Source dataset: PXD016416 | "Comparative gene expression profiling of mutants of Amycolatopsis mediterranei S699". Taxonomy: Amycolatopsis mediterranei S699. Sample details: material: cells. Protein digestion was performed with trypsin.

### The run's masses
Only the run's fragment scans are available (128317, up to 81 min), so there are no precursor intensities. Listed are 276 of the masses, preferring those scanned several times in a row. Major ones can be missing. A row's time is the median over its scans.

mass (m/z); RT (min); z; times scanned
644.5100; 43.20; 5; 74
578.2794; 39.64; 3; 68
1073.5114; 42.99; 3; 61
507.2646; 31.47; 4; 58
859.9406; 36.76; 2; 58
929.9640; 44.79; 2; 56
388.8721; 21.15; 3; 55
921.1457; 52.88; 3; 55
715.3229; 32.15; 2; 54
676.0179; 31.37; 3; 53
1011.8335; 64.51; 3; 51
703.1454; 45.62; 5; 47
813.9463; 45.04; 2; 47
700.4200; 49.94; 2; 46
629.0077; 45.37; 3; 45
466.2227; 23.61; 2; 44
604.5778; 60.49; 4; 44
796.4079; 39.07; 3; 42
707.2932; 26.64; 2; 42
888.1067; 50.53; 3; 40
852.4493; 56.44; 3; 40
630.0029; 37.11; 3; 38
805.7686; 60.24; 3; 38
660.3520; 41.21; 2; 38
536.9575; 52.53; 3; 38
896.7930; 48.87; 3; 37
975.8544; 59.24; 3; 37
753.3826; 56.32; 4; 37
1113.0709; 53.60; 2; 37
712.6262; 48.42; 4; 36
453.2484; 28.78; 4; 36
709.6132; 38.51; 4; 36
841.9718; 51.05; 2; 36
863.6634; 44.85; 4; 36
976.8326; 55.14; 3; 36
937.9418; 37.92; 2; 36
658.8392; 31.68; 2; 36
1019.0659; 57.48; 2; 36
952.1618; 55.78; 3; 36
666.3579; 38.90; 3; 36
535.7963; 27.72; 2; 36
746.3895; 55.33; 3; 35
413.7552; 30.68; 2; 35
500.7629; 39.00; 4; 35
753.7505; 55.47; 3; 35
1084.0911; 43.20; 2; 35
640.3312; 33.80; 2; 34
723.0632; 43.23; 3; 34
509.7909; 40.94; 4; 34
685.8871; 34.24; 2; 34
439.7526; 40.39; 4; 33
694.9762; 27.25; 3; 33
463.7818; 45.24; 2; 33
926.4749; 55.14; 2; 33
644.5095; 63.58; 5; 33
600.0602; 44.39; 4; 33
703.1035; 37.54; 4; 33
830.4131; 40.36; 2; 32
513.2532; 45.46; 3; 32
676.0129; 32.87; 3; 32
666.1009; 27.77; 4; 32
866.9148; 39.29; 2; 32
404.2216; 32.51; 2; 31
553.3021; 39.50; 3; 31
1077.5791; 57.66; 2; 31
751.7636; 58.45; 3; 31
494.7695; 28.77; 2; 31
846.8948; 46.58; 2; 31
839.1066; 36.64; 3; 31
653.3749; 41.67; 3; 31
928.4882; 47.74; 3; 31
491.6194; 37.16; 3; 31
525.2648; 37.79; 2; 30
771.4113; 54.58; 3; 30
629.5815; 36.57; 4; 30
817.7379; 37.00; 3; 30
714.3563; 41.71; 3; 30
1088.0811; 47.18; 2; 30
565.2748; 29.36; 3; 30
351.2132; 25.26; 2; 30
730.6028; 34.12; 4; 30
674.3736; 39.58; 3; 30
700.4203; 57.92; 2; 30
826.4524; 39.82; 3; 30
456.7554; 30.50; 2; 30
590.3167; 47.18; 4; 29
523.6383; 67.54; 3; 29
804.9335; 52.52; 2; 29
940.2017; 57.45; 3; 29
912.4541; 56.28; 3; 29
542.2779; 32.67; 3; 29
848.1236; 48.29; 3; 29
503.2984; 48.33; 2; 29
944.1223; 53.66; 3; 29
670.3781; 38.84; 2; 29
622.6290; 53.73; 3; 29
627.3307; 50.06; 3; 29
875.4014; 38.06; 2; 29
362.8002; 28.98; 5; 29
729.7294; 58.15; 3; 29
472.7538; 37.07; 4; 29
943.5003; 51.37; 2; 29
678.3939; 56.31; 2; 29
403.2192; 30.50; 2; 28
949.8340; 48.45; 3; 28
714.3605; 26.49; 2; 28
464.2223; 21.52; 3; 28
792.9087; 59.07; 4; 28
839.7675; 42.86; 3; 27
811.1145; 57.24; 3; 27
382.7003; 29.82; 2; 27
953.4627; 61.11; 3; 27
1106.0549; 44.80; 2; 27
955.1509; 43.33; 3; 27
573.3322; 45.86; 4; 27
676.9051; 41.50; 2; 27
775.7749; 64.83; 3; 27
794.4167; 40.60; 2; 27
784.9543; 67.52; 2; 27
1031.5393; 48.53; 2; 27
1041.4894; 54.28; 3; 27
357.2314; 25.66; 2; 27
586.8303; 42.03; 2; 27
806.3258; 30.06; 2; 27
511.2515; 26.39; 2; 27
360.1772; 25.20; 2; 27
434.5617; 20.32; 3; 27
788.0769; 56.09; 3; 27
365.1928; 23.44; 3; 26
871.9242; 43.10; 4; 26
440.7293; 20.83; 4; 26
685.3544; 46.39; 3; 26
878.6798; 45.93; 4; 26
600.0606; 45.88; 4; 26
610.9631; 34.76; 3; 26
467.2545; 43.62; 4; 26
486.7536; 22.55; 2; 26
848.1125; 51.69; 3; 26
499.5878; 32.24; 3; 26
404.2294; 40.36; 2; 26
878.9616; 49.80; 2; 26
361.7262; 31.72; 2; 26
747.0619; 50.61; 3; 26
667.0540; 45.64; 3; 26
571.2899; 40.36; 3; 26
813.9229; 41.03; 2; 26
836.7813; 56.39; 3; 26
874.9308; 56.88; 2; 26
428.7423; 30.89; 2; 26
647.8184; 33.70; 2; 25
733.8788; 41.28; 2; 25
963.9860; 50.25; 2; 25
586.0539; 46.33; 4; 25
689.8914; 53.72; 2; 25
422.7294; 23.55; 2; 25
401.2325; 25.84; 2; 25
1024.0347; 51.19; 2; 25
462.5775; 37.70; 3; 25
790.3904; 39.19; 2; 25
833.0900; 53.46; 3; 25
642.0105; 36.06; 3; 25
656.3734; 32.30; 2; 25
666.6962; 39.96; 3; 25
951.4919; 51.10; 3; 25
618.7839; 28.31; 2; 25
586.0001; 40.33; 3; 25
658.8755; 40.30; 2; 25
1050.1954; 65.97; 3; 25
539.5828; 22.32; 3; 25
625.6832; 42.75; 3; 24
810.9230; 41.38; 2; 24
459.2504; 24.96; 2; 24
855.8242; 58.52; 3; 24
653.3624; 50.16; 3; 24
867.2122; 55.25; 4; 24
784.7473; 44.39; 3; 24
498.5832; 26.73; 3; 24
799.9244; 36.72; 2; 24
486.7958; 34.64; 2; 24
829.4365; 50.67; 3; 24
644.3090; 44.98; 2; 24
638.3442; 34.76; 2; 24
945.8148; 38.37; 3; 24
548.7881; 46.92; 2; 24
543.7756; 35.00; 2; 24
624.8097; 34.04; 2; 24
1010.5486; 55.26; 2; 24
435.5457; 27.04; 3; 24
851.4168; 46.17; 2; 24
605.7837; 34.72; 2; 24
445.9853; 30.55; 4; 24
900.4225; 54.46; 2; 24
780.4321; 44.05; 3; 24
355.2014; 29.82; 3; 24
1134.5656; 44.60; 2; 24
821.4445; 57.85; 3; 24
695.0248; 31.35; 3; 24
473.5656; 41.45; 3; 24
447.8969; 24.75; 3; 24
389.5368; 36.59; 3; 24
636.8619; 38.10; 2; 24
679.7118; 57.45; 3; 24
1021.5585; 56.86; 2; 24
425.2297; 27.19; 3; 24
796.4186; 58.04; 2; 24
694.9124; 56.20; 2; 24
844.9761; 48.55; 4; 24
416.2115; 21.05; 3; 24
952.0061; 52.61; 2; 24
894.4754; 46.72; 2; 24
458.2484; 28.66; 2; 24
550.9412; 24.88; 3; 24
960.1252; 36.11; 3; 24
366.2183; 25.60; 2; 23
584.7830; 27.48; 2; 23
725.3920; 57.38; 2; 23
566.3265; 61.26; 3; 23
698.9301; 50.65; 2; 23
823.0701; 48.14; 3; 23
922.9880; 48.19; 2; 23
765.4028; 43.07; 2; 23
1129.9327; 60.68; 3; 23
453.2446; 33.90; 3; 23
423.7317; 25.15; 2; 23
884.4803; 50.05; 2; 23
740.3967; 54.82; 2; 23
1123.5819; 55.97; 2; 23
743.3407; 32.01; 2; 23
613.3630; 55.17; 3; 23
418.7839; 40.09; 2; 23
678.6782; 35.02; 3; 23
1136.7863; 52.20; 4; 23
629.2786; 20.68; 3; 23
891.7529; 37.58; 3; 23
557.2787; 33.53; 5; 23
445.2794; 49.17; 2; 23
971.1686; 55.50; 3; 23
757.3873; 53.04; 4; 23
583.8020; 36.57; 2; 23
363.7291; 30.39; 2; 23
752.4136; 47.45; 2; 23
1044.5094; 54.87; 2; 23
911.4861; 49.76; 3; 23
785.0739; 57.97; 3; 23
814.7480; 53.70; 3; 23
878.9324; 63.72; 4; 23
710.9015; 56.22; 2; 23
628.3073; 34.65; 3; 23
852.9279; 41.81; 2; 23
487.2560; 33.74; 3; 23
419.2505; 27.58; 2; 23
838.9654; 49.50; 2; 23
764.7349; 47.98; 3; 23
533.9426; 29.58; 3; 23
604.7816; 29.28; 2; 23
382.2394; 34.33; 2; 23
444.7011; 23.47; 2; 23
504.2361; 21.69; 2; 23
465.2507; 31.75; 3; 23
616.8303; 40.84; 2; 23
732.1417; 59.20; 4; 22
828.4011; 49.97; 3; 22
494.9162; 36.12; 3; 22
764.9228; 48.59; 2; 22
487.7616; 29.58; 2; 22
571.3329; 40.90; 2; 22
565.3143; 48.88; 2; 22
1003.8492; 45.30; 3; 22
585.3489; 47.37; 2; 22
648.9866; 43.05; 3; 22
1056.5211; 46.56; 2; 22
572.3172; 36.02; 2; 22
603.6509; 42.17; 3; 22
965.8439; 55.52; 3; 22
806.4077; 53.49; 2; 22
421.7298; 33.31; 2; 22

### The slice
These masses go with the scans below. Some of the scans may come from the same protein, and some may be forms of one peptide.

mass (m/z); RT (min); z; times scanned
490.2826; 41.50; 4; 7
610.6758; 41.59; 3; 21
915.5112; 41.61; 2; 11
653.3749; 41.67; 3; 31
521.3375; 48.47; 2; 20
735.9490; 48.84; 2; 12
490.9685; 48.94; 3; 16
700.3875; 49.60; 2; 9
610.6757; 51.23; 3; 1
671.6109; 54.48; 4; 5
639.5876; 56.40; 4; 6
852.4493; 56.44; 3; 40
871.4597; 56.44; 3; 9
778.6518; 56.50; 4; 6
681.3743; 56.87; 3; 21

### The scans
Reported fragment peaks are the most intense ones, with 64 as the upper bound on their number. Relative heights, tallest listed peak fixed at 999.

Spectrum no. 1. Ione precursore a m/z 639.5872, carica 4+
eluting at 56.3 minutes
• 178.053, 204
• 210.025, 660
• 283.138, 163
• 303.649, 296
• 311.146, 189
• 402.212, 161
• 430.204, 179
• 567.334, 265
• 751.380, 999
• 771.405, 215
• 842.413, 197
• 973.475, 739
Ranking:
- SELAAELGALVPGGAFVSDGFGVVHR | 60%
Fragment annotation: 751.380: y15(2+) | 973.475: y9 | 567.334: y5 | 842.413: b9 | 283.138: int(PGGA)

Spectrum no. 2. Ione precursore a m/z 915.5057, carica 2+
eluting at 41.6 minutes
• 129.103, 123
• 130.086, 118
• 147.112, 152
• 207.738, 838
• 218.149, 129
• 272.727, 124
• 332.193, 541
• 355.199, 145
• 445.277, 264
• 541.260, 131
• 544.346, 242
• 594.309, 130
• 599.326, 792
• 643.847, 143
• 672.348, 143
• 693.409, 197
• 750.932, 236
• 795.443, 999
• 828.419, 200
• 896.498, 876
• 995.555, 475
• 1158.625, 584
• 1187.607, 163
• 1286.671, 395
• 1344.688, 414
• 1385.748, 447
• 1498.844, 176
Ranking:
- LTDDVQRPYVVVLGGAK | 99%
Fragment annotation: 332.193: y4 | 1385.748: b12 | 1286.671: b11 | 445.277: y5 | 544.346: y6 | 750.932: y14(2+) | 828.419: b7 | 693.409: y13(2+) | 1498.844: b13 | 1187.607: b10 | 147.112: y1 | 643.847: b11(2+) | 594.309: b10(2+) | 218.149: y2 | 129.103: y1-18 | 130.086: y1-17

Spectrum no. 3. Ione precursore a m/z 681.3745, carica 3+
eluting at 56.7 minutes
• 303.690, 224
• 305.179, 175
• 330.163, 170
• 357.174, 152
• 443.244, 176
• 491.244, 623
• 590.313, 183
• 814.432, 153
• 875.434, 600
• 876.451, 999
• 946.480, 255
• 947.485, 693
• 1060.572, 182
Ranking:
- LSELLGAEVALAGDLVGESAK | 90%
Fragment annotation: 491.244: y5 | 875.434: y9 | 946.480: y10 | 590.313: y6 | 443.244: b4 | 305.179: y3 | 330.163: b3 | 357.174: int(GAEV)

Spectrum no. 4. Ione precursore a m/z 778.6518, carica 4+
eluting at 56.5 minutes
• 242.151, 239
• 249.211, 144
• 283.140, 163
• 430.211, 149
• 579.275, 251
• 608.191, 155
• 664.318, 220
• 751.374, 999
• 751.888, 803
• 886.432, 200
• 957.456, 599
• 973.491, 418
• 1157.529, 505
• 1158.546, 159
Ranking:
- DAVDRSELAAELGALVPGGAFVSDGFGVVHR | 60%
Fragment annotation: 751.374: y15(2+) | 957.456: b9 | 1157.529: b11 | 973.491: y9 | 579.275: b11(2+) | 664.318: b13(2+) | 886.432: b8 | 283.140: int(PGGA)

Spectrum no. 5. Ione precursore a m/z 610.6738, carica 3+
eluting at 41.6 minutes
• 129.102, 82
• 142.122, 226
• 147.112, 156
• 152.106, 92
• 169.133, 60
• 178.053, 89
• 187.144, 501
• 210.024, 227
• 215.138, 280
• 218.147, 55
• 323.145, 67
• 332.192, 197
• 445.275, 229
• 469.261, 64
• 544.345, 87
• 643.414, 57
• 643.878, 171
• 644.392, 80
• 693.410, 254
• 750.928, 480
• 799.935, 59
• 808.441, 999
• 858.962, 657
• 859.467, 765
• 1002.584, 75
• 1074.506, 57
The same neutral mass as scan 2, in a different charge state and at about the same time. The peaks in common include that scan's y1, y2, y4, y5, y6, y13(2+) and y14(2+).
Ranking:
- LTDDVQRPYVVVLGGAK | 99%
Fragment annotation: 808.441: y15(2+) | 859.467: y16(2+) 13C | 858.962: y16(2+) | 187.144: a2 | 750.928: y14(2+) | 215.138: b2 | 693.410: y13(2+) | 445.275: y5 | 332.192: y4 | 643.878: y12(2+) | 147.112: y1 | 544.345: y6 | 129.102: y1-18 | 1002.584: y10 | 799.935: y15-17(2+) | 643.414: y7 | 218.147: y2

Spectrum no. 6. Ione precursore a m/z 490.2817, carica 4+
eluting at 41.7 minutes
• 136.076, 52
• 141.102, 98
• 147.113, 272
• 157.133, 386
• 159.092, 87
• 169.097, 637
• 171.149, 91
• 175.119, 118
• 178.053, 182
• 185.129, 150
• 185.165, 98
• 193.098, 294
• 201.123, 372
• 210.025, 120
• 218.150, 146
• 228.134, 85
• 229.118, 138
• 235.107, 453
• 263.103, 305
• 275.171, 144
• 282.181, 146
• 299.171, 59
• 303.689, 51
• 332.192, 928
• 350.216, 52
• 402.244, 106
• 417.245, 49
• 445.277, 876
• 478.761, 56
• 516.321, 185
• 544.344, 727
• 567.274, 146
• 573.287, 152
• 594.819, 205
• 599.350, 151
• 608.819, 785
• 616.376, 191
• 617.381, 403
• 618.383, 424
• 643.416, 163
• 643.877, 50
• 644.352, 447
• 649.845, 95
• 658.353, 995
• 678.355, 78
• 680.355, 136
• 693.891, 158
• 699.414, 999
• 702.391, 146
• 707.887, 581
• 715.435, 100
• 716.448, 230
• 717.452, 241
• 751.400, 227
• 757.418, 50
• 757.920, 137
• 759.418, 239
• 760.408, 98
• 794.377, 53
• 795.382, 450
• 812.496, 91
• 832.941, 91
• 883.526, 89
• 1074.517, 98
Compared with scan 5, this peptide measures about 128.10 Da heavier. Shared peaks include scan 5's y1, y2, y4, y5, y6, y7 and y12(2+).
Ranking:
- KLTDDVQRPYVVVLGGAK | 99%
Fragment annotation: 658.353: b11(2+) | 332.192: y4 | 445.277: y5 | 608.819: b10(2+) | 544.344: y6 | 707.887: b12(2+) | 201.123: y2-17 | 147.113: y1 | 643.416: y7 | 573.287: b5 | 218.150: y2 | 275.171: y3 | 649.845: b11-17(2+) | 228.134: int(VQ) | 299.171: int(LGGA) | 478.761: b8(2+) | 136.076: imm(Y) | 643.877: y12(2+) | 757.418: b13(2+)

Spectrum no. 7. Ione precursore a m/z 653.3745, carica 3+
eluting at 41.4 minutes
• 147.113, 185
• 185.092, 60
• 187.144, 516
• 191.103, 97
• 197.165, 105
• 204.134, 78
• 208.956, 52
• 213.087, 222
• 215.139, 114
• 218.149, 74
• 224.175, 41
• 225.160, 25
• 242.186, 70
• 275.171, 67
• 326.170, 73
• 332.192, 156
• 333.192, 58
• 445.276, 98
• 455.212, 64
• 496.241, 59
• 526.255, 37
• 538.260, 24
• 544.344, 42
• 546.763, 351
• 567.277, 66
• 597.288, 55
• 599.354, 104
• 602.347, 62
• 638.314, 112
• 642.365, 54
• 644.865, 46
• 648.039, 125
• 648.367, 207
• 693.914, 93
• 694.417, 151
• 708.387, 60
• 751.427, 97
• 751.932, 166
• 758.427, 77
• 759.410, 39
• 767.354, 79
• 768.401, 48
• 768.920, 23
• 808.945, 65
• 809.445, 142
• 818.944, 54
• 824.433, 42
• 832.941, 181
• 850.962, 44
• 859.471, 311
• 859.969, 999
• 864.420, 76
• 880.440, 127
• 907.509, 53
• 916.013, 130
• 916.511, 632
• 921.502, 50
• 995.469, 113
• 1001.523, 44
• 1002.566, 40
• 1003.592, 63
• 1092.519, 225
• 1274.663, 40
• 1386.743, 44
Same neutral mass as scan 6, at another charge and at about the same time. The peaks in common include that scan's y1, y2, y3, y4, y5 and y6.
Ranking:
- KLTDDVQRPYVVVLGGAK | 90%
Fragment annotation: 147.113: y1 | 332.192: y4 | 445.276: y5 | 218.149: y2 | 242.186: b2 | 275.171: y3 | 544.344: y6 | 224.175: b2-18 | 225.160: b2-17

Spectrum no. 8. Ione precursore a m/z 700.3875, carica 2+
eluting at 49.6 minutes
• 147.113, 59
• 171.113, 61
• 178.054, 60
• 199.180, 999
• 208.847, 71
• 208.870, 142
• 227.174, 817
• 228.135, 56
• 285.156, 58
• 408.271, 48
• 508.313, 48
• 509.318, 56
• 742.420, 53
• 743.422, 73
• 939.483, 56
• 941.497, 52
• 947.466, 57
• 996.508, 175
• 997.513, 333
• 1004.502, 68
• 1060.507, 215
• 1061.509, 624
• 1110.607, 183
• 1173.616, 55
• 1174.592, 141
Ranking:
- LLIGGGM[Oxidation]AYTFLK | 90%
Fragment annotation: 199.180: a2 | 227.174: b2 | 1060.507: y10 | 996.508: y10-64 | 171.113: int(IG) | 147.113: y1 | 285.156: int(IGGG) | 228.135: int(IGG) | 1173.616: y11 | 742.420: y6 | 508.313: y4

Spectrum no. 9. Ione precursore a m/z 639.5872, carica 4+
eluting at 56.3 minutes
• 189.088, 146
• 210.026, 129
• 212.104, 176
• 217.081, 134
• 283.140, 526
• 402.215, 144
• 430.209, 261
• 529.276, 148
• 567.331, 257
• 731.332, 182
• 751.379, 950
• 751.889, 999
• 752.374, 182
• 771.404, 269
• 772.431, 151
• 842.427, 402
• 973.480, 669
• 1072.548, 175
Ranking:
- SELAAELGALVPGGAFVSDGFGVVHR | 60%
Fragment annotation: 751.379: y15(2+) | 973.480: y9 | 283.140: int(PGGA) | 842.427: b9 | 430.209: int(PGGAF) | 567.331: y5 | 212.104: int(PGG) | 1072.548: y10 | 529.276: int(PGGAFV) | 189.088: a2 | 217.081: b2

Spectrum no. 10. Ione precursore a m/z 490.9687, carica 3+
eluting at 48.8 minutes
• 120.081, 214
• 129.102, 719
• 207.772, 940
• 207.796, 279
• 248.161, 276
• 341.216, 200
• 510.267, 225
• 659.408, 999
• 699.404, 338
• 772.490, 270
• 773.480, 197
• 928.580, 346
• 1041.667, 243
Ranking:
- VSDKLGVIANLLTK | 90%
Fragment annotation: 659.408: y6 | 129.102: y1-18 | 928.580: y9 | 699.404: b7 | 248.161: y2 | 772.490: y7 | 1041.667: y10 | 341.216: int(NLL)

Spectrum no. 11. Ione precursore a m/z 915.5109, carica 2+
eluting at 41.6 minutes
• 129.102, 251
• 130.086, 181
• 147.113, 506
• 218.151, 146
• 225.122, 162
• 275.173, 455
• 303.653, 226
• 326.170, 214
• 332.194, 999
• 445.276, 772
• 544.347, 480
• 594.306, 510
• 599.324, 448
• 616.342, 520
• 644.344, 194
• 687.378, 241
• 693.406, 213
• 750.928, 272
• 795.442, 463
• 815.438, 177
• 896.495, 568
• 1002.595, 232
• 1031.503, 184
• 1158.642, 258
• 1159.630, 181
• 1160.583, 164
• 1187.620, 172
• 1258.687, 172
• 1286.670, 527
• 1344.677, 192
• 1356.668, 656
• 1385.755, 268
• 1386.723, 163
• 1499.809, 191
The same neutral mass as scan 5, at another charge and at about the same time. The peaks in common include that scan's y1, y2, y4, y5, y6, y10, y13(2+) and y14(2+).
Ranking:
- LTDDVQRPYVVVLGGAK | 99%
Fragment annotation: 332.194: y4 | 445.276: y5 | 1286.670: b11 | 594.306: b10(2+) | 147.113: y1 | 544.347: y6 | 275.173: y3 | 750.928: y14(2+) | 1385.755: b12 | 129.102: y1-18 | 1002.595: y10 | 693.406: y13(2+) | 130.086: y1-17 | 1187.620: b10 | 218.151: y2

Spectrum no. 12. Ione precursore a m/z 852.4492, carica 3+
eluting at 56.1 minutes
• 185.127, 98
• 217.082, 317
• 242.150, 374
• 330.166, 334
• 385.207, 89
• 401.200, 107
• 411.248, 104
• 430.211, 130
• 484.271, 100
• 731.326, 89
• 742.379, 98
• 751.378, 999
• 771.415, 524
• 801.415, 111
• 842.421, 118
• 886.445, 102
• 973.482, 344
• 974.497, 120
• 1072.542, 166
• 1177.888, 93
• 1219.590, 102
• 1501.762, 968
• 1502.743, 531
Ranking:
- SELAAELGALVPGGAFVSDGFGVVHR | 90%
Fragment annotation: 751.378: y15(2+) | 1501.762: y15 | 771.415: y7 | 242.150: int(LGA) | 973.482: y9 | 330.166: b3 | 217.082: b2 | 1072.542: y10 | 842.421: b9 | 401.200: b4 | 411.248: y3 | 886.445: y8 | 742.379: y15-18(2+) | 185.127: int(LA) | 385.207: int(ELAA)

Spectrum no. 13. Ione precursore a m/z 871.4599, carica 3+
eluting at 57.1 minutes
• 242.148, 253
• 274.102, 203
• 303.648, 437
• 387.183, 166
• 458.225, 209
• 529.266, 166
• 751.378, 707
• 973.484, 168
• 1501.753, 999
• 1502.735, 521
Ranking:
- [Carbamidomethyl]-SELAAELGALVPGGAFVSDGFGVVHR | 30%
- SE[Carbamidomethyl]LAAELGALVPGGAFVSDGFGVVHR | 10%
Fragment annotation under the best match: 1501.753: y15 | 751.378: y15(2+) | 242.148: int(LGA) | 458.225: b4 | 274.102: b2 | 973.484: y9 | 387.183: b3 | 529.266: b5

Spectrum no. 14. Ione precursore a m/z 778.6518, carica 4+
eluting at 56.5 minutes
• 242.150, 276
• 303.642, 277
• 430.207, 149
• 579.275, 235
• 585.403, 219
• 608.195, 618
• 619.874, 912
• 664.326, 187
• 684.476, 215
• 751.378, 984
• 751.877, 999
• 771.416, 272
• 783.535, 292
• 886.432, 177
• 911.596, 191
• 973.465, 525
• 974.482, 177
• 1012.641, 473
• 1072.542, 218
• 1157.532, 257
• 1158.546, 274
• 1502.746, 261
Compared with scan 12, this peptide measures about 556.25 Da heavier. Shared peaks include that scan's y7, y10 and y15(2+). Shifted by that mass: scan 12's b3 to 886.432 (b8 here).
Ranking:
- DAVDRSELAAELGALVPGGAFVSDGFGVVHR | 60%
Fragment annotation: 751.877: y15(2+) 13C | 751.378: y15(2+) | 242.150: int(LGA) | 771.416: y7 | 1157.532: b11 | 579.275: b11(2+) | 1072.542: y10 | 664.326: b13(2+) | 886.432: b8 | 430.207: int(PGGAF)
Likely interfering peptide: FGDPETQVVLALLR [z=2] - 585.403: y5 | 684.476: y6 | 911.596: y8 | 1012.641: y9

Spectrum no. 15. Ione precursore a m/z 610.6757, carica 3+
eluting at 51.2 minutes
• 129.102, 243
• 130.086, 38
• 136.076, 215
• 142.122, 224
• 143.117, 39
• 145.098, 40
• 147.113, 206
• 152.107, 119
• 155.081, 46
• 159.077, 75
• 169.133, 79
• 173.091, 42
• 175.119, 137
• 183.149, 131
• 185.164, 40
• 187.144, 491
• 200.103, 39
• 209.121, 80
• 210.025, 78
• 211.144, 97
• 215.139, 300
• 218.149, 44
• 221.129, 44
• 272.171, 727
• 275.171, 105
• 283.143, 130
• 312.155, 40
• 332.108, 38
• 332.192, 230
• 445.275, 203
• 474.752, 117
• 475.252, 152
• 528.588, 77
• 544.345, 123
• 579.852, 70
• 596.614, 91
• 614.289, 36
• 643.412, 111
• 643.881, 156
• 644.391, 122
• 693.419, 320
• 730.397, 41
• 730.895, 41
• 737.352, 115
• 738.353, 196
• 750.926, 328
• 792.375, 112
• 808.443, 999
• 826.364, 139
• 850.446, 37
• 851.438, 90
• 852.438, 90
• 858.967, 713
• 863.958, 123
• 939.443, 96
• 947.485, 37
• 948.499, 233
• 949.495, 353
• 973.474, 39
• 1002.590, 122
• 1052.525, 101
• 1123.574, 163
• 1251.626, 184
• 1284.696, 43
Same neutral mass as scan 11, in a different charge state, but 10 min later. Recurring here: that scan's y2, y3, y4, y5, y6, y10, y13(2+) and y14(2+).
Ranking:
- LTDDVQRPYVVVLGGAK | 99%
Fragment annotation: 808.443: y15(2+) | 858.967: y16(2+) | 187.144: a2 | 750.926: y14(2+) | 693.419: y13(2+) | 215.139: b2 | 129.102: y1-18 | 332.192: y4 | 136.076: imm(Y) | 147.113: y1 | 445.275: y5 | 643.881: y12(2+) | 544.345: y6 | 1002.590: y10 | 643.412: y7 | 275.171: y3 | 579.852: y11(2+) | 218.149: y2 | 312.155: b3-18 | 332.108: int(TDD) | 130.086: y1-17 | 850.446: y16-17(2+)

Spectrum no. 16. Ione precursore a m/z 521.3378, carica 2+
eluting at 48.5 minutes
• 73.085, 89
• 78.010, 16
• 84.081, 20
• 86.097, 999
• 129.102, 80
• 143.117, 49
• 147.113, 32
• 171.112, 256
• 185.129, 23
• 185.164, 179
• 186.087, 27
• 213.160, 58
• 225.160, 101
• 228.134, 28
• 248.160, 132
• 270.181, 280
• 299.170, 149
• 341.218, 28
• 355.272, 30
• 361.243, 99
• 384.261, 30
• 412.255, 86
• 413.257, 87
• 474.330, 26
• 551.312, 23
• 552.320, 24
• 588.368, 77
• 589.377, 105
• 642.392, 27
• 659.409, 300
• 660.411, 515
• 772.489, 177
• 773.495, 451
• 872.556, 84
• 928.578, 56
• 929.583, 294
Relative to scan 10, this peptide measures about 429.22 Da lighter. Shared peaks include that scan's y2, y6, y7 and y9. Shifted by that mass: that scan's b7 to 270.181 (b3 here).
Ranking:
- LGVIANLLTK | 99%
Fragment annotation: 86.097: imm(L/I) | 659.409: y6 | 270.181: b3 | 171.112: b2 | 185.164: int(VI-28) | 772.489: y7 | 299.170: int(IAN) | 248.160: y2 | 361.243: y3 | 412.255: int(IANL) | 129.102: y1-18 | 588.368: y5 | 213.160: int(VI) | 928.578: y9 | 143.117: a2 | 147.113: y1 | 341.218: int(NLL) | 228.134: int(NL) | 186.087: int(AN) | 474.330: y4 | 551.312: b6-17 | 185.129: int(IA) | 84.081: imm(K-17)

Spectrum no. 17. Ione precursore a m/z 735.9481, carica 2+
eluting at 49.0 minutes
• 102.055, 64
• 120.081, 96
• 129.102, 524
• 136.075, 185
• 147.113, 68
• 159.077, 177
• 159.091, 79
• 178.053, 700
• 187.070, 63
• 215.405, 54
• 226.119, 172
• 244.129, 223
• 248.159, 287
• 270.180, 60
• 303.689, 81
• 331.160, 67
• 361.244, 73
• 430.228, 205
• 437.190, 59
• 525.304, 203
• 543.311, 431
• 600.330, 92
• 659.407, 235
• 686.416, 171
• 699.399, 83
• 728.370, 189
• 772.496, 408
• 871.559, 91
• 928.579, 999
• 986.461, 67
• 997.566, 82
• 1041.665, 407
Same neutral mass as scan 10, in a different charge state and at about the same time. The peaks in common include scan 10's b7, y2, y6, y7, y9 and y10.
Ranking:
- VSDKLGVIANLLTK | 99%
Fragment annotation: 928.579: y9 | 129.102: y1-18 | 543.311: b5 | 772.496: y7 | 1041.665: y10 | 248.159: y2 | 659.407: y6 | 244.129: int(DK) | 430.228: b4 | 525.304: b5-18 | 686.416: y13(2+) | 600.330: b6 | 871.559: y8 | 699.399: b7 | 997.566: b10 | 361.244: y3 | 147.113: y1 | 331.160: int(SDK) | 270.180: int(LGV)

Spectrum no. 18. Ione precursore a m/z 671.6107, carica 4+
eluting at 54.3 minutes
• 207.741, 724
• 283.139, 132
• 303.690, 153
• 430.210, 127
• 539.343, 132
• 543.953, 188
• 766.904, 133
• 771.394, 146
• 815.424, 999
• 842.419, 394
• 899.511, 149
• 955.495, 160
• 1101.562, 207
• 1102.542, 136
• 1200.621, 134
Relative to scan 12, the neutral mass is about 128.09 Da heavier. The peaks in common include that scan's b9. Moved by the same mass, divided by the ion's charge: scan 12's y3 to 539.343 (y4 here), y7 to 899.511 (y8 here), y9 to 1101.562 (y10 here), y10 to 1200.621 (y11 here), y15(2+) to 815.424 (y16(2+) here).
Ranking:
- SELAAELGALVPGGAFVSDGFGVVHRK | 90%
Fragment annotation: 815.424: y16(2+) | 842.419: b9 | 1101.562: y10 | 543.953: y16(3+) | 955.495: b10 | 899.511: y8 | 771.394: b8 | 1200.621: y11 | 766.904: y15(2+) | 283.139: int(PGGA) | 539.343: y4

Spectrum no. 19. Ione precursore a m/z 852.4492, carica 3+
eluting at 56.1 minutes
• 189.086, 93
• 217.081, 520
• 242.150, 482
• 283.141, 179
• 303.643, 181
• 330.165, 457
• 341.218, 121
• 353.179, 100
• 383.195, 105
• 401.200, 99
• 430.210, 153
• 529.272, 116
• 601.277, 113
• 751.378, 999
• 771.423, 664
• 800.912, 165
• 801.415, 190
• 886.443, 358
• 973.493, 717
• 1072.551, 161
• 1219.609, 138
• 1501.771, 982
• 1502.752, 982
Same precursor as scan 12 and at about the same time. Shared peaks include scan 12's b3, b4, y7, y8, y9, y10, y15 and y15(2+).
Ranking:
- SELAAELGALVPGGAFVSDGFGVVHR | 90%
Fragment annotation: 751.378: y15(2+) | 1501.771: y15 | 973.493: y9 | 771.423: y7 | 217.081: b2 | 242.150: int(LGA) | 330.165: b3 | 886.443: y8 | 801.415: y16(2+) 13C | 283.141: int(PGGA) | 800.912: y16(2+) | 1072.551: y10 | 430.210: int(PGGAF) | 1219.609: y11 | 341.218: int(GALV) | 529.272: int(PGGAFV) | 601.277: b6 | 383.195: b4-18 | 401.200: b4 | 189.086: a2

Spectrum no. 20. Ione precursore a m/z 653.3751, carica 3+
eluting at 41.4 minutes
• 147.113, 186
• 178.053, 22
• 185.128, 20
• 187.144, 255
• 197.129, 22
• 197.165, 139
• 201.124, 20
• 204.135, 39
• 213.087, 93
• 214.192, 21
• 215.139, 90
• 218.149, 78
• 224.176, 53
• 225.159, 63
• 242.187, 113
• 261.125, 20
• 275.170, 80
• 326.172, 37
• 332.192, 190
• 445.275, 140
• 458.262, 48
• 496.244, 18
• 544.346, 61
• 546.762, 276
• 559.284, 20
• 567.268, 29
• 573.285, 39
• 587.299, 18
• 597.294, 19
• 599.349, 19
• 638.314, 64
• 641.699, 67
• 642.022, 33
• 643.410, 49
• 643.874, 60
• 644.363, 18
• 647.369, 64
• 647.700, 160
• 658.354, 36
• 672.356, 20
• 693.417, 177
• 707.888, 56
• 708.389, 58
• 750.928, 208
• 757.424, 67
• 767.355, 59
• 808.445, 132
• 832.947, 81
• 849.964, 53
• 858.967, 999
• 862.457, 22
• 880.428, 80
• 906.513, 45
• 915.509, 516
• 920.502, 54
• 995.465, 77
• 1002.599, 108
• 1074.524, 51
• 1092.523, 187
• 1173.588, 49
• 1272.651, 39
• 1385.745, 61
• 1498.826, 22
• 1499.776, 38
The same precursor as scan 7 and at about the same time. Shared peaks include that scan's b2, y1, y2, y3, y4, y5 and y6.
Ranking:
- KLTDDVQRPYVVVLGGAK | 99%
Fragment annotation: 858.967: y16(2+) | 915.509: y17(2+) | 187.144: int(LT-28) | 750.928: y14(2+) | 332.192: y4 | 147.113: y1 | 693.417: y13(2+) | 647.700: parent-17(3+) | 445.275: y5 | 808.445: y15(2+) | 242.187: b2 | 1002.599: y10 | 215.139: int(LT) | 275.170: y3 | 218.149: y2 | 757.424: b13(2+) | 647.369: parent-18(3+) | 225.159: b2-17 | 544.346: y6 | 643.874: y12(2+) | 708.389: b12(2+) 13C | 707.888: b12(2+) | 224.176: b2-18 | 849.964: y16-18(2+) | 643.410: y7 | 458.262: b4 | 906.513: b17(2+) | 573.285: b5 | 658.354: b11(2+) | 197.129: int(LT-18) | 214.192: a2 | 261.125: int(PY) | 672.356: b6 | 201.124: y2-17 | 644.363: a6

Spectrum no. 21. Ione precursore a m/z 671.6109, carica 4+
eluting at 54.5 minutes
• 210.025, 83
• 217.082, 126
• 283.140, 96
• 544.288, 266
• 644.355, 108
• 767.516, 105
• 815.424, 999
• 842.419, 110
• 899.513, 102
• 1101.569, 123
The same precursor as scan 18 and at about the same time. The peaks in common include that scan's b9, y8, y10 and y16(2+).
Ranking:
- SELAAELGALVPGGAFVSDGFGVVHRK | 60%
Fragment annotation: 815.424: y16(2+) | 217.082: b2 | 1101.569: y10 | 842.419: b9 | 899.513: y8 | 283.140: int(PGGA)

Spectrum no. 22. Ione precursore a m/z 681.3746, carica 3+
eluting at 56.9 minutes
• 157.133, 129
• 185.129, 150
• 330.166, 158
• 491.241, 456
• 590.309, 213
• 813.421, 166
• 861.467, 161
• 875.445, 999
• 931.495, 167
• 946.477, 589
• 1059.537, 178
The same precursor as scan 3 and at about the same time. Recurring here: that scan's b3, y5, y6, y9 and y10.
Ranking:
- LSELLGAEVALAGDLVGESAK | 90%
Fragment annotation: 875.445: y9 | 946.477: y10 | 491.241: y5 | 590.309: y6 | 813.421: b8 | 330.166: b3 | 185.129: int(AL) | 157.133: int(AL-28)

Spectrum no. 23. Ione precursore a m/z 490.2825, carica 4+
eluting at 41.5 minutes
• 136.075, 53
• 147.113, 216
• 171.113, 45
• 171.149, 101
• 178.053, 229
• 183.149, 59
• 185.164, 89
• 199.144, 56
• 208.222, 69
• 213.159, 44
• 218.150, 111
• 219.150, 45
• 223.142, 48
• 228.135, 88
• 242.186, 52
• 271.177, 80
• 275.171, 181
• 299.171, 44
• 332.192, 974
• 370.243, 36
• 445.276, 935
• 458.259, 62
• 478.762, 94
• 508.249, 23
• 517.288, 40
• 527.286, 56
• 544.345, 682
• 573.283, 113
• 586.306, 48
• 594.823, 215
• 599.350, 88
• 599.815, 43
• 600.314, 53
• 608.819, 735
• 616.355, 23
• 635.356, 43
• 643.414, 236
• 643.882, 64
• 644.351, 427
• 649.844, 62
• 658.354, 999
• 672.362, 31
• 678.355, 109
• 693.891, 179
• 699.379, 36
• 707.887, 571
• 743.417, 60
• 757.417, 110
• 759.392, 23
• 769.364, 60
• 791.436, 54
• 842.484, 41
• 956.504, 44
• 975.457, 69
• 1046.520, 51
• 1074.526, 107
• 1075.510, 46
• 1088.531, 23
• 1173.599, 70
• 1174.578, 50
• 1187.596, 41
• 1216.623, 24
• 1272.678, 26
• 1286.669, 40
Same neutral mass as scan 7, at another charge and at about the same time. The peaks in common include that scan's b2, y1, y2, y3, y4, y5 and y6.
Ranking:
- KLTDDVQRPYVVVLGGAK | 99%
Fragment annotation: 658.354: b11(2+) | 332.192: y4 | 445.276: y5 | 608.819: b10(2+) | 544.345: y6 | 707.887: b12(2+) | 643.414: y7 | 147.113: y1 | 275.171: y3 | 573.283: b5 | 218.150: y2 | 757.417: b13(2+) | 171.149: int(VV-28) | 478.762: b8(2+) | 185.164: int(VL-28) | 228.135: int(VQ) | 643.882: y12(2+) | 649.844: b11-17(2+) | 458.259: b4 | 199.144: int(VV) | 527.286: b9(2+) | 600.314: b10-18(2+) 13C | 136.075: imm(Y) | 242.186: b2 | 223.142: y5(2+) | 171.113: int(LG) | 213.159: int(VL) | 299.171: int(LGGA) | 599.815: b10-18(2+) | 699.379: b12-17(2+) | 672.362: b6 | 1216.623: b10

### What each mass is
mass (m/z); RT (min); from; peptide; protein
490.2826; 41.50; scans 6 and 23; KLTDDVQRPYVVVLGGAK; pgk
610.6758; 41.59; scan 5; LTDDVQRPYVVVLGGAK; pgk
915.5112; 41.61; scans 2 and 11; LTDDVQRPYVVVLGGAK; pgk
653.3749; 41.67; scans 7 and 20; KLTDDVQRPYVVVLGGAK; pgk
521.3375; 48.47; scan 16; LGVIANLLTK; pgk
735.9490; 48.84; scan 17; VSDKLGVIANLLTK; pgk
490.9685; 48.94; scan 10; VSDKLGVIANLLTK; pgk
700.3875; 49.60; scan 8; LLIGGGM[Oxidation]AYTFLK; pgk
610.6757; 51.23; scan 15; LTDDVQRPYVVVLGGAK; pgk
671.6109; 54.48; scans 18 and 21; SELAAELGALVPGGAFVSDGFGVVHRK; pgk
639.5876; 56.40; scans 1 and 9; SELAAELGALVPGGAFVSDGFGVVHR (uncertain); pgk, if the peptide is right
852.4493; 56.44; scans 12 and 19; SELAAELGALVPGGAFVSDGFGVVHR; pgk
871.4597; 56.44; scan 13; [Carbamidomethyl]-SELAAELGALVPGGAFVSDGFGVVHR (only a guess); pgk, if the peptide is right
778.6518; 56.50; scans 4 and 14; DAVDRSELAAELGALVPGGAFVSDGFGVVHR (uncertain); pgk, if the peptide is right
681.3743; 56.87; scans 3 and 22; LSELLGAEVALAGDLVGESAK; pgk

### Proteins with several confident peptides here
- Scans 2, 3, 5, 6, 7, 8, 10, 11, 12, 15, 16, 17, 18, 19, 20, 22 and 23: 8 peptides of Phosphoglycerate kinase (pgk, A0A9R0NVD3). These scans cover residues 83-103, 135-161, 189-220 and 224-236 of its 404 residues. Scans 1, 4, 9, 13, 14 and 21 may belong here too.